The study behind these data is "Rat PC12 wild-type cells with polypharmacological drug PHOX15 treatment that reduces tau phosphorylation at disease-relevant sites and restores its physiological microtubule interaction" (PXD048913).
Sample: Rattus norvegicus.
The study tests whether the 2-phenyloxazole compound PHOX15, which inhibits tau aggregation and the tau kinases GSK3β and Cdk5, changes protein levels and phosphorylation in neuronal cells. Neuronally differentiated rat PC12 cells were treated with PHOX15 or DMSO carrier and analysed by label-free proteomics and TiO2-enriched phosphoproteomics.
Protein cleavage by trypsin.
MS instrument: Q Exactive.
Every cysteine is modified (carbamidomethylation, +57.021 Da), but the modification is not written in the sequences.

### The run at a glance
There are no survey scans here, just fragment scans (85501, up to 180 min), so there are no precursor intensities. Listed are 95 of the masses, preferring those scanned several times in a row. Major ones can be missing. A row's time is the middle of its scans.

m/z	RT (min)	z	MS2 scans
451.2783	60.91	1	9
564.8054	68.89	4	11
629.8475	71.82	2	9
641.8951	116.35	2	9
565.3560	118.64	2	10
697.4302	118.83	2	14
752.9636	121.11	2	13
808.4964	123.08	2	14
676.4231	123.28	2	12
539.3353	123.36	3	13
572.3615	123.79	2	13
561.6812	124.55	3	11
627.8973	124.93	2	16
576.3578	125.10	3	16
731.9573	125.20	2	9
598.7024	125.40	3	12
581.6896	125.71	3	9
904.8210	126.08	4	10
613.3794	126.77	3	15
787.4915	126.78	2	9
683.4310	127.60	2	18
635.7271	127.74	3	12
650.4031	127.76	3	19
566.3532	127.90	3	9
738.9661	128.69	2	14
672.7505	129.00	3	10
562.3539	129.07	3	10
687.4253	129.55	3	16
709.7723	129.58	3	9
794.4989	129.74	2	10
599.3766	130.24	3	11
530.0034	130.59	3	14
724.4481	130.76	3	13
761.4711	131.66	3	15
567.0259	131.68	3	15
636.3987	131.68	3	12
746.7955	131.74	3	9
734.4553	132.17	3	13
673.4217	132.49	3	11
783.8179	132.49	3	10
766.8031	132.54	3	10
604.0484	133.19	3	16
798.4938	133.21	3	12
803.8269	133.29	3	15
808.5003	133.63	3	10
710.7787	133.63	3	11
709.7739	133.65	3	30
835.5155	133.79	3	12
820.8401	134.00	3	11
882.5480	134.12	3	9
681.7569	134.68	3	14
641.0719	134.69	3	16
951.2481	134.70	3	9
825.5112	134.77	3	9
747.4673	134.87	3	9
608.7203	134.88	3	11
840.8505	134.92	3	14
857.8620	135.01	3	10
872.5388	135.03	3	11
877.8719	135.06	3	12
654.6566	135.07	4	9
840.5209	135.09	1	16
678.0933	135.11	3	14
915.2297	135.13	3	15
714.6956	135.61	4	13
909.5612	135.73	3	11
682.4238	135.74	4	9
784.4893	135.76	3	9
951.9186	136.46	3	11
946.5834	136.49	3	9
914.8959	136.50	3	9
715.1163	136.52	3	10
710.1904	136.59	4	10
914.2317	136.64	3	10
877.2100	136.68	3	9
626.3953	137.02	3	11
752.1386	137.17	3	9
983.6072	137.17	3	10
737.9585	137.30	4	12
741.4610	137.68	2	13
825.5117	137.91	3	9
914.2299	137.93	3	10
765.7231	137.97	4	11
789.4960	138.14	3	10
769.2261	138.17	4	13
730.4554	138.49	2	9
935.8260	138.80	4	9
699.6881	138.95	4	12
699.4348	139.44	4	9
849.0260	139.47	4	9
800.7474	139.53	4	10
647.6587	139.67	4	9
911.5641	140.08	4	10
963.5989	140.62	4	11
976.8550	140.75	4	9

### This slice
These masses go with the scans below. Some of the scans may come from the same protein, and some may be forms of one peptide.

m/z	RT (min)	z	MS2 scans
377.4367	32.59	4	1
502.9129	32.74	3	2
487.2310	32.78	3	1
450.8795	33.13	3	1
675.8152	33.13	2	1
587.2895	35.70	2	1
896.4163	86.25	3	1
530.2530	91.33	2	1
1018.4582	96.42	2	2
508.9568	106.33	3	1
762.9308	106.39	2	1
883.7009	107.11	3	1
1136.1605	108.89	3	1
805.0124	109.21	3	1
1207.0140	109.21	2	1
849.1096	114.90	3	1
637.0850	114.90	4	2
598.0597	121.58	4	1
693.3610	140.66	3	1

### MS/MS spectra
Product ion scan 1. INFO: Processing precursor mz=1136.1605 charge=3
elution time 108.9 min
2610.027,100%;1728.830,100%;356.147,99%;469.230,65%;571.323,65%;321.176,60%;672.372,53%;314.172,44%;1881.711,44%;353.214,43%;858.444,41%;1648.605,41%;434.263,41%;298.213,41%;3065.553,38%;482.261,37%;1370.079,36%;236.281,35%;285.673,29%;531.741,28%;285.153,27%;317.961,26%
Likeliest peptide: IALESVGQPEELMESDNCSGGDDDWTHLSSK
Confidence in the match: 60%
Other contenders: -
Protein: Sequestosome-1 (Sqstm1, O08623), if the peptide is right
Labelled peaks:
b3: 298.213
ALE internal: 314.172
y3: 321.176
PEE internal: 356.147
y4: 434.263
PEEL internal: 469.230
y5: 571.323
y6: 672.372
y7: 858.444
b16: 1728.830

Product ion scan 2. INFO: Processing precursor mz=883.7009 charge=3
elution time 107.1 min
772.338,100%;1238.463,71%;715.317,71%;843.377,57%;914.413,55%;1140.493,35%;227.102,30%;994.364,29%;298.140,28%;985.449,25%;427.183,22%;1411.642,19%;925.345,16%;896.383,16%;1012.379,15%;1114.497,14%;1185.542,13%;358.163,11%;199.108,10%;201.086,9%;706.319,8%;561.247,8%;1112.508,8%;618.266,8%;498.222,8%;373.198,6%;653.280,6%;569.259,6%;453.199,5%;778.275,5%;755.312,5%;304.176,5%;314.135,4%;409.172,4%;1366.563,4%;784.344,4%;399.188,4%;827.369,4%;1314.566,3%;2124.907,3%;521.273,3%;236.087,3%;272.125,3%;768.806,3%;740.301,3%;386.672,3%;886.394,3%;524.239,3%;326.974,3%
Likeliest peptide: RFS[Phospho]FCFSPEPEAEAAAGPGPCER
Confidence in the match: 98%
Other contenders: -
Protein: Sequestosome-1 (Sqstm1, O08623)
Labelled peaks:
PE-CO internal: 199.108
EA internal: 201.086
PE internal: 227.102
b3 2+: 236.087
y4-H2O 2+: 272.125
PEA internal: 298.140
b2: 304.176
SPE internal: 314.135
y6 2+: 358.163
b3-H3PO4: 373.198
y7 2+: 386.672
EPEA internal: 427.183
PEPE internal: 453.199
PEAEA internal: 498.222
y4: 561.247
PEAEAA internal: 569.259
y5: 618.266
PEPEAE internal: 653.280
y14 2+: 706.319
y6: 715.317
y7-NH3: 755.312
y7: 772.338
b5: 778.275
b6-H3PO4: 827.369
y8: 843.377
y9: 914.413
b6: 925.345
y10: 985.449
b7-H2O: 994.364
b7: 1012.379
y11: 1114.497
b9-H3PO4: 1140.493
y12: 1185.542
b9: 1238.463
y13: 1314.566
b11-H3PO4: 1366.563
y14: 1411.642

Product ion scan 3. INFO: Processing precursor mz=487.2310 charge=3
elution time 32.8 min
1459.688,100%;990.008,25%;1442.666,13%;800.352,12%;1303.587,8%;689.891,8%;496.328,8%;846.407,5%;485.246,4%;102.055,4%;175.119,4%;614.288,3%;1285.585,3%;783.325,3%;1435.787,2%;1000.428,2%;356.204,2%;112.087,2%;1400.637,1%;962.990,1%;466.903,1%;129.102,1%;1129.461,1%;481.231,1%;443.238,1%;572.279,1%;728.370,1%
Likeliest peptide: RAQEEADAEERR
Confidence in the match: 90%
Other contenders: -
Protein: Neurosecretory protein VGF (Vgf, P20156)
Labelled peaks:
imm(E): 102.055
imm(R-NH3): 112.087
y1: 175.119
b3: 356.204
y3-NH3: 443.238
precursor-H2O 3+: 481.231
b4: 485.246
y4-NH3: 572.279
b5: 614.288
b7-NH3: 783.325
b7: 800.352
y7: 846.407
b9: 1000.428
b11: 1285.585
y11: 1303.587
precursor: 1459.688

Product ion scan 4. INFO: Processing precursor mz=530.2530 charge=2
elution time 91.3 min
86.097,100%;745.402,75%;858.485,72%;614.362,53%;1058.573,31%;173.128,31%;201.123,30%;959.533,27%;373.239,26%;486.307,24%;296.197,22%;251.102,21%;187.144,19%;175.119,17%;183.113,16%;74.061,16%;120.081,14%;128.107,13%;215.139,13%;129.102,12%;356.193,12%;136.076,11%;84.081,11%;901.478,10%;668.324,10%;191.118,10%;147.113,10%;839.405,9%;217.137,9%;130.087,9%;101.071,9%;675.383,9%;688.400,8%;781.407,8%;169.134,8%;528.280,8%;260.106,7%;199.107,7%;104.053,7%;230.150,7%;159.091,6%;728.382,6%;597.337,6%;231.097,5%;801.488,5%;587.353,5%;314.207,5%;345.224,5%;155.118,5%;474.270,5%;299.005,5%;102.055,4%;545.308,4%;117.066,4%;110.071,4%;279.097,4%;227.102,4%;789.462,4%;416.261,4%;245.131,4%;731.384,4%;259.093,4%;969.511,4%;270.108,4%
Likeliest peptide: DYLSADTFK
Confidence in the match: 90%
Other contenders: -
Protein: Endoplasmic reticulum aminopeptidase 1 (Erap1, Q9JJ22)
Labelled peaks:
imm(T): 74.061
imm(K-NH3): 84.081
imm(L/I): 86.097
imm(F): 120.081
y1-H2O: 129.102
y1-NH3: 130.087
imm(Y): 136.076
y1: 147.113
a2: 251.102
b2: 279.097
y6: 668.324
y7: 781.407
Apparently also in the isolation window: EELTLEGIR, 2+, precursor 530.29. Ions: y1 175.119, b2 259.093, y3 345.224, y4 474.270, y5 587.353, y6 688.400, y7 801.488

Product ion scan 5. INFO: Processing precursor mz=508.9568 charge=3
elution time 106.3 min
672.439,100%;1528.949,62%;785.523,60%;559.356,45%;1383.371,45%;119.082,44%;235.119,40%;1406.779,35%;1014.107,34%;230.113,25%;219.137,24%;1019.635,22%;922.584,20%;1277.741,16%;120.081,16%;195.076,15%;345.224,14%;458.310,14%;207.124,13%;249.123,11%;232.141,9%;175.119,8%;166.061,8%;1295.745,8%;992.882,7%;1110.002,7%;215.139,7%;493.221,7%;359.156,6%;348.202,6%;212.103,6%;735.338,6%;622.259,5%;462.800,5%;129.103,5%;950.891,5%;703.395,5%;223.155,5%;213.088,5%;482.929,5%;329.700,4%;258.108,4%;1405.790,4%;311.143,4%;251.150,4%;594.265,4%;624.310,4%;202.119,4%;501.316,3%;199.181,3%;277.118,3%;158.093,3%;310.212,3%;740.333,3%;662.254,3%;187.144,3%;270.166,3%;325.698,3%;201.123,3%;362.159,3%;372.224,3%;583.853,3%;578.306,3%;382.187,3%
Likeliest peptide: TQEFPHILTLIGR
Confidence in the match: 99%
Other contenders: -
Protein: Endoplasmic reticulum aminopeptidase 1 (Erap1, Q9JJ22)
Labelled peaks:
imm(F): 120.081
y1-NH3: 158.093
y1: 175.119
LT-CO internal: 187.144
a2: 202.119
PH-CO internal: 207.124
b2-H2O: 212.103
b2-NH3: 213.088
LT internal: 215.139
HI-CO internal: 223.155
b2: 230.113
y2: 232.141
PH internal: 235.119
EF-CO internal: 249.123
HI internal: 251.150
QE internal: 258.108
EF internal: 277.118
y3: 345.224
PHI internal: 348.202
b3: 359.156
b6-NH3 2+: 362.159
FPH internal: 382.187
y4: 458.310
y9-H2O 2+: 501.316
y5: 559.356
y10 2+: 583.853
y6: 672.439
y12-H2O 2+: 703.395
b6: 740.333
y7: 785.523
y8: 922.584
y9: 1019.635
y11-H2O: 1277.741
y11: 1295.745
y12-H2O: 1405.790
y12-NH3: 1406.779

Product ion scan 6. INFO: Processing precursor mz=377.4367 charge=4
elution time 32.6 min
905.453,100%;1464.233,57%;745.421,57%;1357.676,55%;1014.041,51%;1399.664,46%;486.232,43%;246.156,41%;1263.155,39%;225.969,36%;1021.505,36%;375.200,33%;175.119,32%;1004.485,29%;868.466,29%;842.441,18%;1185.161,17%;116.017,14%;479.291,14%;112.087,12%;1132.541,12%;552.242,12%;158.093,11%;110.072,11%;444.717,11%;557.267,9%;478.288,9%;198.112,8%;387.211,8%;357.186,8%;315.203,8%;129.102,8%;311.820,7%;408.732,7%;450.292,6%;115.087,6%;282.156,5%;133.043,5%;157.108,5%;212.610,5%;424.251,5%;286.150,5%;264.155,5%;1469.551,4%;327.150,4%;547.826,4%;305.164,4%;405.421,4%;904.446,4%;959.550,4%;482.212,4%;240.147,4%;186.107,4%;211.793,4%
Likeliest peptide: REHRPPCAQEAR
Confidence in the match: 90%
Other contenders: -
Protein: Sequestosome-1 (Sqstm1, O08623)
Labelled peaks:
imm(H): 110.072
imm(R-NH3): 112.087
imm(C(cam)): 133.043
y1-H2O: 157.108
y1-NH3: 158.093
y1: 175.119
y2: 246.156
b2: 286.150
b7 3+: 311.820
y3-H2O: 357.186
y3: 375.200
b6 2+: 387.211
y4-NH3: 486.232
y5-NH3: 557.267
b8: 1004.485
b9: 1132.541

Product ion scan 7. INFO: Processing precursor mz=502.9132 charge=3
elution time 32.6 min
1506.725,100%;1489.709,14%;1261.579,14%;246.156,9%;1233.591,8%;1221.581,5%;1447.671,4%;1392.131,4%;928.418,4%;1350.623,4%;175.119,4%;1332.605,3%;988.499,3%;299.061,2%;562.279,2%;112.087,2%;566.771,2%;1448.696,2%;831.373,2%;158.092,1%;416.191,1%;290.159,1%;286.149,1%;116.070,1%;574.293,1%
The same neutral mass as scan 6, in a different charge state and at about the same time. Recurring here: that scan's b2, y1 and y2.
Likeliest peptide: REHRPPCAQEAR
Confidence in the match: 90%
Other contenders: -
Protein: Sequestosome-1 (Sqstm1, O08623)
Labelled peaks:
imm(R-NH3): 112.087
y1-NH3: 158.092
y1: 175.119
y2: 246.156
b2: 286.149
b4 2+: 290.159
y7 2+: 416.191
b4-NH3: 562.279
b9 2+: 566.771
y5: 574.293
y7: 831.373
y8: 928.418
y10: 1221.581
a10: 1233.591
b10: 1261.579
b11: 1332.605
y11: 1350.623
precursor: 1506.725

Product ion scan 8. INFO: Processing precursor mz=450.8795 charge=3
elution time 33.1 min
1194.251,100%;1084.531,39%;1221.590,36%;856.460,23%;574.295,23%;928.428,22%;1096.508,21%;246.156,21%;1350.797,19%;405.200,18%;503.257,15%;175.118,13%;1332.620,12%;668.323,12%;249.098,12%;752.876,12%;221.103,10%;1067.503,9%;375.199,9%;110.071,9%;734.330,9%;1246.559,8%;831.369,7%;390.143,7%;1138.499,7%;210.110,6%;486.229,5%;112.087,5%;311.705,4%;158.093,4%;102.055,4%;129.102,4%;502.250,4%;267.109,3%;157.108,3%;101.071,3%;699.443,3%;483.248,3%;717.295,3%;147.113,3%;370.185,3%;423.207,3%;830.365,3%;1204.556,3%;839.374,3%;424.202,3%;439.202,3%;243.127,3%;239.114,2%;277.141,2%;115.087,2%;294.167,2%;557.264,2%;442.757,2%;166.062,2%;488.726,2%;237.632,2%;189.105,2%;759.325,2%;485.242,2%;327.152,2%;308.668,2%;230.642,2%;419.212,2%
Against scan 6, the neutral mass is about 156.10 Da lighter. Recurring here: scan 6's y1, y2 and y3.
Likeliest peptide: EHRPPCAQEAR
Confidence in the match: 90%
Other contenders: -
Protein: Sequestosome-1 (Sqstm1, O08623)
Labelled peaks:
imm(Q): 101.071
a1: 102.055
imm(H): 110.071
imm(R-NH3): 112.087
y1-H2O: 157.108
y1-NH3: 158.093
y1: 175.118
a2: 239.114
y4-H2O 2+: 243.127
y2: 246.156
b2-H2O: 249.098
b2: 267.109
HR internal: 294.167
y3: 375.199
b3-H2O: 405.200
b3: 423.207
y4-H2O: 485.242
y4-NH3: 486.229
b8 2+: 488.726
b4-H2O: 502.250
y4: 503.257
y5-NH3: 557.264
y5: 574.295
y6-NH3: 717.295
y6: 734.330
b7-H2O: 830.365
y7: 831.369
y8: 928.428
y9-NH3: 1067.503
y9: 1084.531
y10-NH3: 1204.556
y10: 1221.590

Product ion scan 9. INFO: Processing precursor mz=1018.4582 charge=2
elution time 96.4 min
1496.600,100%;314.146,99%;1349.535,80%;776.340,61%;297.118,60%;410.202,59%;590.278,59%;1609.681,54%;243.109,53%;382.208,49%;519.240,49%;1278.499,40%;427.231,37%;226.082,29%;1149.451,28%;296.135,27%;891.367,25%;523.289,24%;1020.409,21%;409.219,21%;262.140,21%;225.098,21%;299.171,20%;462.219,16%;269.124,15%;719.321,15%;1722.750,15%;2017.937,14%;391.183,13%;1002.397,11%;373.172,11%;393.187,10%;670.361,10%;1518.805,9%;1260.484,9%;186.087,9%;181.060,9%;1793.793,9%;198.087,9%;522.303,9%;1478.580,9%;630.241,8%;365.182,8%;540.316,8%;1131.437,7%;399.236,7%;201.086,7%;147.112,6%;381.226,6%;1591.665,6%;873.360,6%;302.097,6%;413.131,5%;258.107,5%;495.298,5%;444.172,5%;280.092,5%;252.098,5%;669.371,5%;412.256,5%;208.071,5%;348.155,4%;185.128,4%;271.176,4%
Likeliest peptide: QNALLFAEEEDGEAGAEDK
Confidence in the match: 99%
Other contenders: -
Protein: Neurosecretory protein VGF (Vgf, P20156)
Labelled peaks:
y1: 147.112
AL internal: 185.128
NA internal: 186.087
AE internal: 201.086
b2-H2O: 225.098
b2-NH3: 226.082
b2: 243.109
GEA internal: 258.107
y2: 262.140
b3-H2O: 296.135
b3-NH3: 297.118
NAL internal: 299.171
EDG internal: 302.097
b3: 314.146
FAE internal: 348.155
y3-H2O: 373.172
y3: 391.183
a4: 399.236
b4-H2O: 409.219
b4-NH3: 410.202
NALL internal: 412.256
b4: 427.231
y4: 462.219
y5: 519.240
b5-H2O: 522.303
b5-NH3: 523.289
b5: 540.316
y6: 590.278
b6-H2O: 669.371
b6-NH3: 670.361
y7: 719.321
y8: 776.340
y9-H2O: 873.360
y9: 891.367
y10-H2O: 1002.397
y10: 1020.409
y11-H2O: 1131.437
y11: 1149.451
y12-H2O: 1260.484
y12: 1278.499
y13: 1349.535
y14-H2O: 1478.580
y14: 1496.600
y15-H2O: 1591.665
y15: 1609.681
y16: 1722.750
y17: 1793.793

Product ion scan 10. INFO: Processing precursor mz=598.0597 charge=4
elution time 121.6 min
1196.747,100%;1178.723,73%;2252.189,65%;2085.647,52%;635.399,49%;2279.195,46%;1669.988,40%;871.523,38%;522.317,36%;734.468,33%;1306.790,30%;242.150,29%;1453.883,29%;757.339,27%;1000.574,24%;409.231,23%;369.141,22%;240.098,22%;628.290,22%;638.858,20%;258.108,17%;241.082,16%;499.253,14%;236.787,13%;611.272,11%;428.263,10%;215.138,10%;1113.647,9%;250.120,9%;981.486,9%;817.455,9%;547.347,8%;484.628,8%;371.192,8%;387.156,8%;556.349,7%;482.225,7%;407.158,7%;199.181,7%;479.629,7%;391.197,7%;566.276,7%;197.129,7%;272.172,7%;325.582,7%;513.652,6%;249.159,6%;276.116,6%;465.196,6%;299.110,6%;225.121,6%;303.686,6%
Likeliest peptide: LQEQEELENYIEHVLLHRP
Confidence in the match: 99%
Other contenders: -
Protein: Neurosecretory protein VGF (Vgf, P20156)
Labelled peaks:
b2-NH3: 225.121
b2: 242.150
y2: 272.172
b3: 371.192
NYI internal: 391.197
ENY internal: 407.158
y3: 409.231
b4-NH3: 482.225
b4: 499.253
y4: 522.317
b5-NH3: 611.272
b5: 628.290
y5: 635.399
y10 2+: 638.858
y6: 734.468
b6: 757.339
y7: 871.523
y8: 1000.574
y9: 1113.647

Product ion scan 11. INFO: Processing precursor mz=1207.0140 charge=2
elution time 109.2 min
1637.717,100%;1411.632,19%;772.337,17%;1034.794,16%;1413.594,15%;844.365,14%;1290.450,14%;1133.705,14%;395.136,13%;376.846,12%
Likeliest peptide: FSFCFSPEPEAEAAAGPGPCER
Confidence in the match: 60%
Other contenders: -
Protein: Sequestosome-1 (Sqstm1, O08623), if the peptide is right
Labelled peaks:
SFC internal: 395.136
y7: 772.337
y14: 1411.632
y16: 1637.717

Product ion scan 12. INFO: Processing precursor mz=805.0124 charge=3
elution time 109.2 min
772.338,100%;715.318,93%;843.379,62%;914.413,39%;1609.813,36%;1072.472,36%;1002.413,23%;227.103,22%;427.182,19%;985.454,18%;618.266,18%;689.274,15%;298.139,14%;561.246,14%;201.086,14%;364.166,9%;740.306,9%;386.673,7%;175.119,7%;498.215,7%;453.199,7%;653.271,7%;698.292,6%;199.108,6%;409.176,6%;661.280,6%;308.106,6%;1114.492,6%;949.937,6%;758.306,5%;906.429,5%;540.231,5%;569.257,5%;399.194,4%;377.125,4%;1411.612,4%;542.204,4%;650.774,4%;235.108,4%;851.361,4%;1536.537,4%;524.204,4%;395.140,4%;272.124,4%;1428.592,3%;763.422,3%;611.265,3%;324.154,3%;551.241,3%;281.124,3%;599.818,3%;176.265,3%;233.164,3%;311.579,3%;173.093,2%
Relative to scan 2, this peptide measures about 236.07 Da lighter. Shared peaks include scan 2's y6, y7, y7 2+, y8, y9, y10, y11 and y14. Shifted by that mass: scan 2's b5 to 542.204 (b4 here), b6 to 689.274 (b5 here), b9 to 1002.413 (b8 here).
Likeliest peptide: FSFCFSPEPEAEAAAGPGPCER
Confidence in the match: 99%
Other contenders: -
Protein: Sequestosome-1 (Sqstm1, O08623)
Labelled peaks:
EA-CO internal: 173.093
y1: 175.119
PE-CO internal: 199.108
EA internal: 201.086
PE internal: 227.103
b2: 235.108
y4-H2O 2+: 272.124
y4 2+: 281.124
PEA internal: 298.139
FC internal: 308.106
PEP internal: 324.154
b3-H2O: 364.166
SFC-H2O internal: 377.125
y7 2+: 386.673
SFC internal: 395.140
EPEA internal: 427.182
PEPE internal: 453.199
PEAEA internal: 498.215
b4-H2O: 524.204
b4: 542.204
y4: 561.246
PEAEAA internal: 569.257
y5: 618.266
a5: 661.280
b5: 689.274
y6-NH3: 698.292
y6: 715.318
b6-H2O: 758.306
y7: 772.338
y8: 843.379
y9: 914.413
y10: 985.454
b8: 1002.413
y11: 1114.492
y14: 1411.612
b12: 1428.592

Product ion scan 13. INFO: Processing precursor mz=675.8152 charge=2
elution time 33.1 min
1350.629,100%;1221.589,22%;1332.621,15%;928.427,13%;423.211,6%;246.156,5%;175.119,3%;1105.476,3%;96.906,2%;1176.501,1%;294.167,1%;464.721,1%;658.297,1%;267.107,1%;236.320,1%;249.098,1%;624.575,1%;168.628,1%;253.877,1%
The same neutral mass as scan 8, at another charge and at about the same time. The peaks in common include that scan's b2, b3, y1, y2, y8 and y10.
Likeliest peptide: EHRPPCAQEAR
Confidence in the match: 90%
Other contenders: -
Protein: Sequestosome-1 (Sqstm1, O08623)
Labelled peaks:
y1: 175.119
y2: 246.156
b2-H2O: 249.098
b2: 267.107
b3: 423.211
y8 2+: 464.721
y8: 928.427
b9: 1105.476
b10: 1176.501
y10: 1221.589
precursor: 1350.629

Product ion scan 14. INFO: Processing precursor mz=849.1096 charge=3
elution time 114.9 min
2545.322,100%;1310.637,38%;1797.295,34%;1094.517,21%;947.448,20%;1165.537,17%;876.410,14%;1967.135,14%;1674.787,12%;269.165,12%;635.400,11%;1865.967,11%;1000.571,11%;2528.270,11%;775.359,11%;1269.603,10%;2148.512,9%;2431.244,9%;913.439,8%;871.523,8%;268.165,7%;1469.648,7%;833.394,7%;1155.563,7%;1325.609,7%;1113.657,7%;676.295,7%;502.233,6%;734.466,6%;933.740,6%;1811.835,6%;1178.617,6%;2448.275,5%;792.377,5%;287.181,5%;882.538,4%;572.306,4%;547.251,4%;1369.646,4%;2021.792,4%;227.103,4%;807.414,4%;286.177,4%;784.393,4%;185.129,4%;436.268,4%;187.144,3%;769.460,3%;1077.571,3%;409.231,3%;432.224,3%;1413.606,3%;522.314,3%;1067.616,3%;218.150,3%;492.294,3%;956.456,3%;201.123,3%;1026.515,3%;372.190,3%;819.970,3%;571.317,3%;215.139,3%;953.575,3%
Relative to scan 10, the neutral mass is about 156.10 Da heavier. Shared peaks include that scan's y3, y4, y5, y6, y7, y8 and y9. Moved by the same mass: scan 10's b5 to 784.393 (b6 here), b6 to 913.439 (b7 here).
Likeliest peptide: RLQEQEELENYIEHVLLHRP
Confidence in the match: 99%
Other contenders: -
Protein: Neurosecretory protein VGF (Vgf, P20156)
Labelled peaks:
y3: 409.231
y7 2+: 436.268
y4: 522.314
y5: 635.400
y6: 734.466
b6: 784.393
y7: 871.523
b7: 913.439
b15-NH3 2+: 947.448
y8: 1000.571
b8: 1026.515
y9: 1113.657
b9: 1155.563
b10: 1269.603
b13: 1674.787
b14: 1811.835
precursor: 2545.322
Apparently also in the isolation window: AGVGSCAFATVEDYLH, 2+, precursor 848.89. Ions: b5 372.190, y3 432.224, y4 547.251, y5 676.295, y6 775.359, y7 876.410, y9 1094.517

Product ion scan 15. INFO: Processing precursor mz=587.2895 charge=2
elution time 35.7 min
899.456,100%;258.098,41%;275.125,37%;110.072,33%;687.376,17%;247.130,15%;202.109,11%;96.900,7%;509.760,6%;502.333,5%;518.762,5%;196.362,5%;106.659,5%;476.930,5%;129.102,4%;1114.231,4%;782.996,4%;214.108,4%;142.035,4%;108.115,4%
Likeliest peptide: HHPDLEAQAR
Confidence in the match: 90%
Other contenders: -
Protein: Neurosecretory protein VGF (Vgf, P20156)
Labelled peaks:
imm(H): 110.072
a2: 247.130
b2: 275.125
y9-H2O 2+: 509.760
y9 2+: 518.762
y6: 687.376
y8: 899.456

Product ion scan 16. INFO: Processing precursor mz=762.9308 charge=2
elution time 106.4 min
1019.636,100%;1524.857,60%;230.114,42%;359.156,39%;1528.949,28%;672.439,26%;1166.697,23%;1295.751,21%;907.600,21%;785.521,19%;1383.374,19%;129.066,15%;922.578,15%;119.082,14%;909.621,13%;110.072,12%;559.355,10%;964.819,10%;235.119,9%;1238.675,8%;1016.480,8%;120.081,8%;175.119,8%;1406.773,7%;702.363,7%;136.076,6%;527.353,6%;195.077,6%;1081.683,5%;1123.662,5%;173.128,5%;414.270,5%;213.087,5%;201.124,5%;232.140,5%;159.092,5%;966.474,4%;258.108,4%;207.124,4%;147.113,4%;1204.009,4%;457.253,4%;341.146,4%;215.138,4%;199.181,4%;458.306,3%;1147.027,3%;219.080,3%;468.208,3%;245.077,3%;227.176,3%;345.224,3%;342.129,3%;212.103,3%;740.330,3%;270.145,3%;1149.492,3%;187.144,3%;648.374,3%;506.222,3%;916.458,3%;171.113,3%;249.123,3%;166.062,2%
The same neutral mass as scan 5, in a different charge state and at about the same time. Shared peaks include scan 5's y3, y4, y5, y6, y7, y8, y9 and y11.
Likeliest peptide: TQEFPHILTLIGR
Confidence in the match: 99%
Other contenders: -
Protein: Endoplasmic reticulum aminopeptidase 1 (Erap1, Q9JJ22)
Labelled peaks:
imm(H): 110.072
imm(F): 120.081
IG internal: 171.113
y1: 175.119
LT-CO internal: 187.144
IL-CO internal: 199.181
PH-CO internal: 207.124
b2-H2O: 212.103
b2-NH3: 213.087
LT internal: 215.138
IL internal: 227.176
b2: 230.114
y2: 232.140
PH internal: 235.119
QE internal: 258.108
b3-H2O: 341.146
b3-NH3: 342.129
y3: 345.224
b3: 359.156
y4: 458.306
b4: 506.222
y5: 559.355
y11 2+: 648.374
y6: 672.439
b6: 740.330
y7: 785.521
y8: 922.578
y9: 1019.636
y10: 1166.697
y11: 1295.751
y12-NH3: 1406.773
precursor: 1524.857

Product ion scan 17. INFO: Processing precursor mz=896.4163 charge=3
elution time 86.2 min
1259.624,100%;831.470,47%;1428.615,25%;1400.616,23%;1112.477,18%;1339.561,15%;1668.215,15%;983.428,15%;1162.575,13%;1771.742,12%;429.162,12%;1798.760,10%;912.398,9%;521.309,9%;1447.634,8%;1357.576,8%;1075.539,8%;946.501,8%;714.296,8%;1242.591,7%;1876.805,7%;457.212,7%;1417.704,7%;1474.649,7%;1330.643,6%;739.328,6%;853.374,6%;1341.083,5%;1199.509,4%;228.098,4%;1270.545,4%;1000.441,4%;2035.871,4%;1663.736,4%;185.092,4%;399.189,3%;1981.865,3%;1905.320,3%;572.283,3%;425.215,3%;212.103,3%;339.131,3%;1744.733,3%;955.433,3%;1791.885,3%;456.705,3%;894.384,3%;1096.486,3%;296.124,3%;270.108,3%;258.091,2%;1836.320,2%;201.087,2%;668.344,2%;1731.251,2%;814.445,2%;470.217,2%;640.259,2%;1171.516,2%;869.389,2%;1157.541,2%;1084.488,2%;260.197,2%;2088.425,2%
Likeliest peptide: AGDGRPCPTAESASAPSEDPNVNFLK
Confidence in the match: 99%
Other contenders: -
Protein: Sequestosome-1 (Sqstm1, O08623)
Labelled peaks:
PS internal: 185.092
AE internal: 201.087
PN internal: 212.103
PC internal: 258.091
y2: 260.197
PTAE internal: 399.189
PNVN internal: 425.215
PSED internal: 429.162
b9 2+: 456.705
b5: 457.212
y4: 521.309
PNVNF internal: 572.283
PSEDPN internal: 640.259
b7: 714.296
y7-NH3: 814.445
y7: 831.470
b9-H2O: 894.384
b9: 912.398
y8: 946.501
b10: 983.428
y9: 1075.539
a11: 1084.488
b11: 1112.477
y10: 1162.575
a12: 1171.516
b12: 1199.509
y11-NH3: 1242.591
y11: 1259.624
b13: 1270.545
y12: 1330.643
b14-H2O: 1339.561
b14: 1357.576
a15: 1400.616
y13: 1417.704
b15: 1428.615

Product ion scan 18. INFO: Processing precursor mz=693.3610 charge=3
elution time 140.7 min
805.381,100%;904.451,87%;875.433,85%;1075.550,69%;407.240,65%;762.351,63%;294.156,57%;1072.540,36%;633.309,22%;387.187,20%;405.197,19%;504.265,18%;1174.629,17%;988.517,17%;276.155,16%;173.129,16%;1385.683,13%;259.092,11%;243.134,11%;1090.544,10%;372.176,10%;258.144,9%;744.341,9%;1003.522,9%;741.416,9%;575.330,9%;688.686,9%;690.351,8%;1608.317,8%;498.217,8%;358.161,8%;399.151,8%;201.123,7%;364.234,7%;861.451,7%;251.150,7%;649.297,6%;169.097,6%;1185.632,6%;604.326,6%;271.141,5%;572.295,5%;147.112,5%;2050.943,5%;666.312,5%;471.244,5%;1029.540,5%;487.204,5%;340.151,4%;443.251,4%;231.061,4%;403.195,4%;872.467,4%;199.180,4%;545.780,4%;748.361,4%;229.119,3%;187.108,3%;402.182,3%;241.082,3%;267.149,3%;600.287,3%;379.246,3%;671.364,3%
Likeliest peptide: [Carbamyl]-LHLPADDVVSIIEEVEEK
Confidence in the match: 80%
Other contenders: -
Protein: Neurosecretory protein VGF (Vgf, P20156), if the peptide is right
Labelled peaks:
y1: 147.112
PA internal: 169.097
SI-CO internal: 173.129
VS internal: 187.108
SI internal: 201.123
EV internal: 229.119
DD internal: 231.061
EE-H2O internal: 241.082
IE internal: 243.134
HL internal: 251.150
y2-H2O: 258.144
EE internal: 259.092
y2: 276.155
b2: 294.156
EEV-H2O internal: 340.151
EEV internal: 358.161
IEE internal: 372.176
a3: 379.246
y3-H2O: 387.187
PADD internal: 399.151
b7 2+: 403.195
y3: 405.197
b3: 407.240
SIIE internal: 443.251
IEEV internal: 471.244
EEVE internal: 487.204
PADDV internal: 498.217
y4: 504.265
b10 2+: 545.780
b5: 575.330
y5: 633.309
b6: 690.351
y6-H2O: 744.341
y6: 762.351
b7: 805.381
y7: 875.433
b8: 904.451
y8: 988.517
b9: 1003.522
b10-H2O: 1072.540
y9: 1075.550
b10: 1090.544
y10: 1174.629
b11-H2O: 1185.632

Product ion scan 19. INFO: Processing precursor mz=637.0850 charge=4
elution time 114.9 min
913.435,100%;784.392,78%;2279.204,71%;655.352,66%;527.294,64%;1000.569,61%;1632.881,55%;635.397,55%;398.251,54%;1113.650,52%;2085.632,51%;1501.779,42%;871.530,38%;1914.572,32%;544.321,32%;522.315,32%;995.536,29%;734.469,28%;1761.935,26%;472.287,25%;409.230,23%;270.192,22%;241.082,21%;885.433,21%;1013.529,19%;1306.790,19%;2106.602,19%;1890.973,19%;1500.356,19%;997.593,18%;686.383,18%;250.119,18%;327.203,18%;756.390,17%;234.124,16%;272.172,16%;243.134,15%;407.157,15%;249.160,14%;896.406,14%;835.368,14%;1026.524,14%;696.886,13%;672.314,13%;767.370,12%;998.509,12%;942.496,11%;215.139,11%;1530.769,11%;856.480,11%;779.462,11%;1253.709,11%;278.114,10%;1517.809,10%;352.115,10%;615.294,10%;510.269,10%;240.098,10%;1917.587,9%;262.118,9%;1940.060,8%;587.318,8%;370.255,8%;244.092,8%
The same neutral mass as scan 14, at another charge and at about the same time. Recurring here: that scan's b8, y3, y4, y5, y6, y7, y8 and y9.
Likeliest peptide: RLQEQEELENYIEHVLLHRP
Confidence in the match: 99%
Other contenders: -
Protein: Neurosecretory protein VGF (Vgf, P20156)
Labelled peaks:
EL-CO internal: 215.139
EL internal: 243.134
EN internal: 244.092
NY-CO internal: 250.119
b2: 270.192
y2: 272.172
NY internal: 278.114
a3: 370.255
b3: 398.251
ENY internal: 407.157
y3: 409.230
b4-NH3: 510.269
y4: 522.315
b4: 527.294
y5: 635.397
b5: 655.352
y6: 734.469
b6-NH3: 767.370
b6: 784.392
y7: 871.530
b7-NH3: 896.406
b7: 913.435
y8: 1000.569
b8: 1026.524
y9: 1113.650
y12-H2O: 1501.779
y13: 1632.881
y14: 1761.935
y15: 1890.973

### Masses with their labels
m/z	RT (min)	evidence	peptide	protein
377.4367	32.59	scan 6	REHRPPCAQEAR	Sqstm1
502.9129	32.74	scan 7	REHRPPCAQEAR	Sqstm1
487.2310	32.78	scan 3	RAQEEADAEERR	Vgf
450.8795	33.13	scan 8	EHRPPCAQEAR	Sqstm1
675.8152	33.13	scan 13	EHRPPCAQEAR	Sqstm1
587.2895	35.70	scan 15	HHPDLEAQAR	Vgf
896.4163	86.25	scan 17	AGDGRPCPTAESASAPSEDPNVNFLK	Sqstm1
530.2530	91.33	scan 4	DYLSADTFK	Erap1
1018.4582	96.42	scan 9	QNALLFAEEEDGEAGAEDK	Vgf
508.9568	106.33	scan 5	TQEFPHILTLIGR	Erap1
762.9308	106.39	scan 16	TQEFPHILTLIGR	Erap1
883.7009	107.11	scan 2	RFS[Phospho]FCFSPEPEAEAAAGPGPCER	Sqstm1
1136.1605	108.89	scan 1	IALESVGQPEELMESDNCSGGDDDWTHLSSK (uncertain)	Sqstm1, if the peptide is right
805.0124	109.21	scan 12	FSFCFSPEPEAEAAAGPGPCER	Sqstm1
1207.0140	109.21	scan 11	FSFCFSPEPEAEAAAGPGPCER (uncertain)	Sqstm1, if the peptide is right
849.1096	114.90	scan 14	RLQEQEELENYIEHVLLHRP	Vgf
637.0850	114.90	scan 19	RLQEQEELENYIEHVLLHRP	Vgf
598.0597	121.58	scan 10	LQEQEELENYIEHVLLHRP	Vgf
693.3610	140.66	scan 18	[Carbamyl]-LHLPADDVVSIIEEVEEK (uncertain)	Vgf, if the peptide is right

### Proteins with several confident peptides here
- Scans 2, 6, 7, 8, 12, 13 and 17: 5 peptides of Sequestosome-1 (Sqstm1, O08623). These scans cover residues 22-44, 105-116 and 210-235 of its 439 residues. Scans 1 and 11 may belong here too.
- Scans 3, 9, 10, 14, 15 and 19: 5 peptides of Neurosecretory protein VGF (Vgf, P20156). These scans cover residues 403-421 and 577-617 of its 617 residues. Scan 18 may belong here too.
- Scans 4, 5 and 16: 2 peptides of Endoplasmic reticulum aminopeptidase 1 (Erap1, Q9JJ22). These scans cover residues 439-447 and 818-830 of its 930 residues.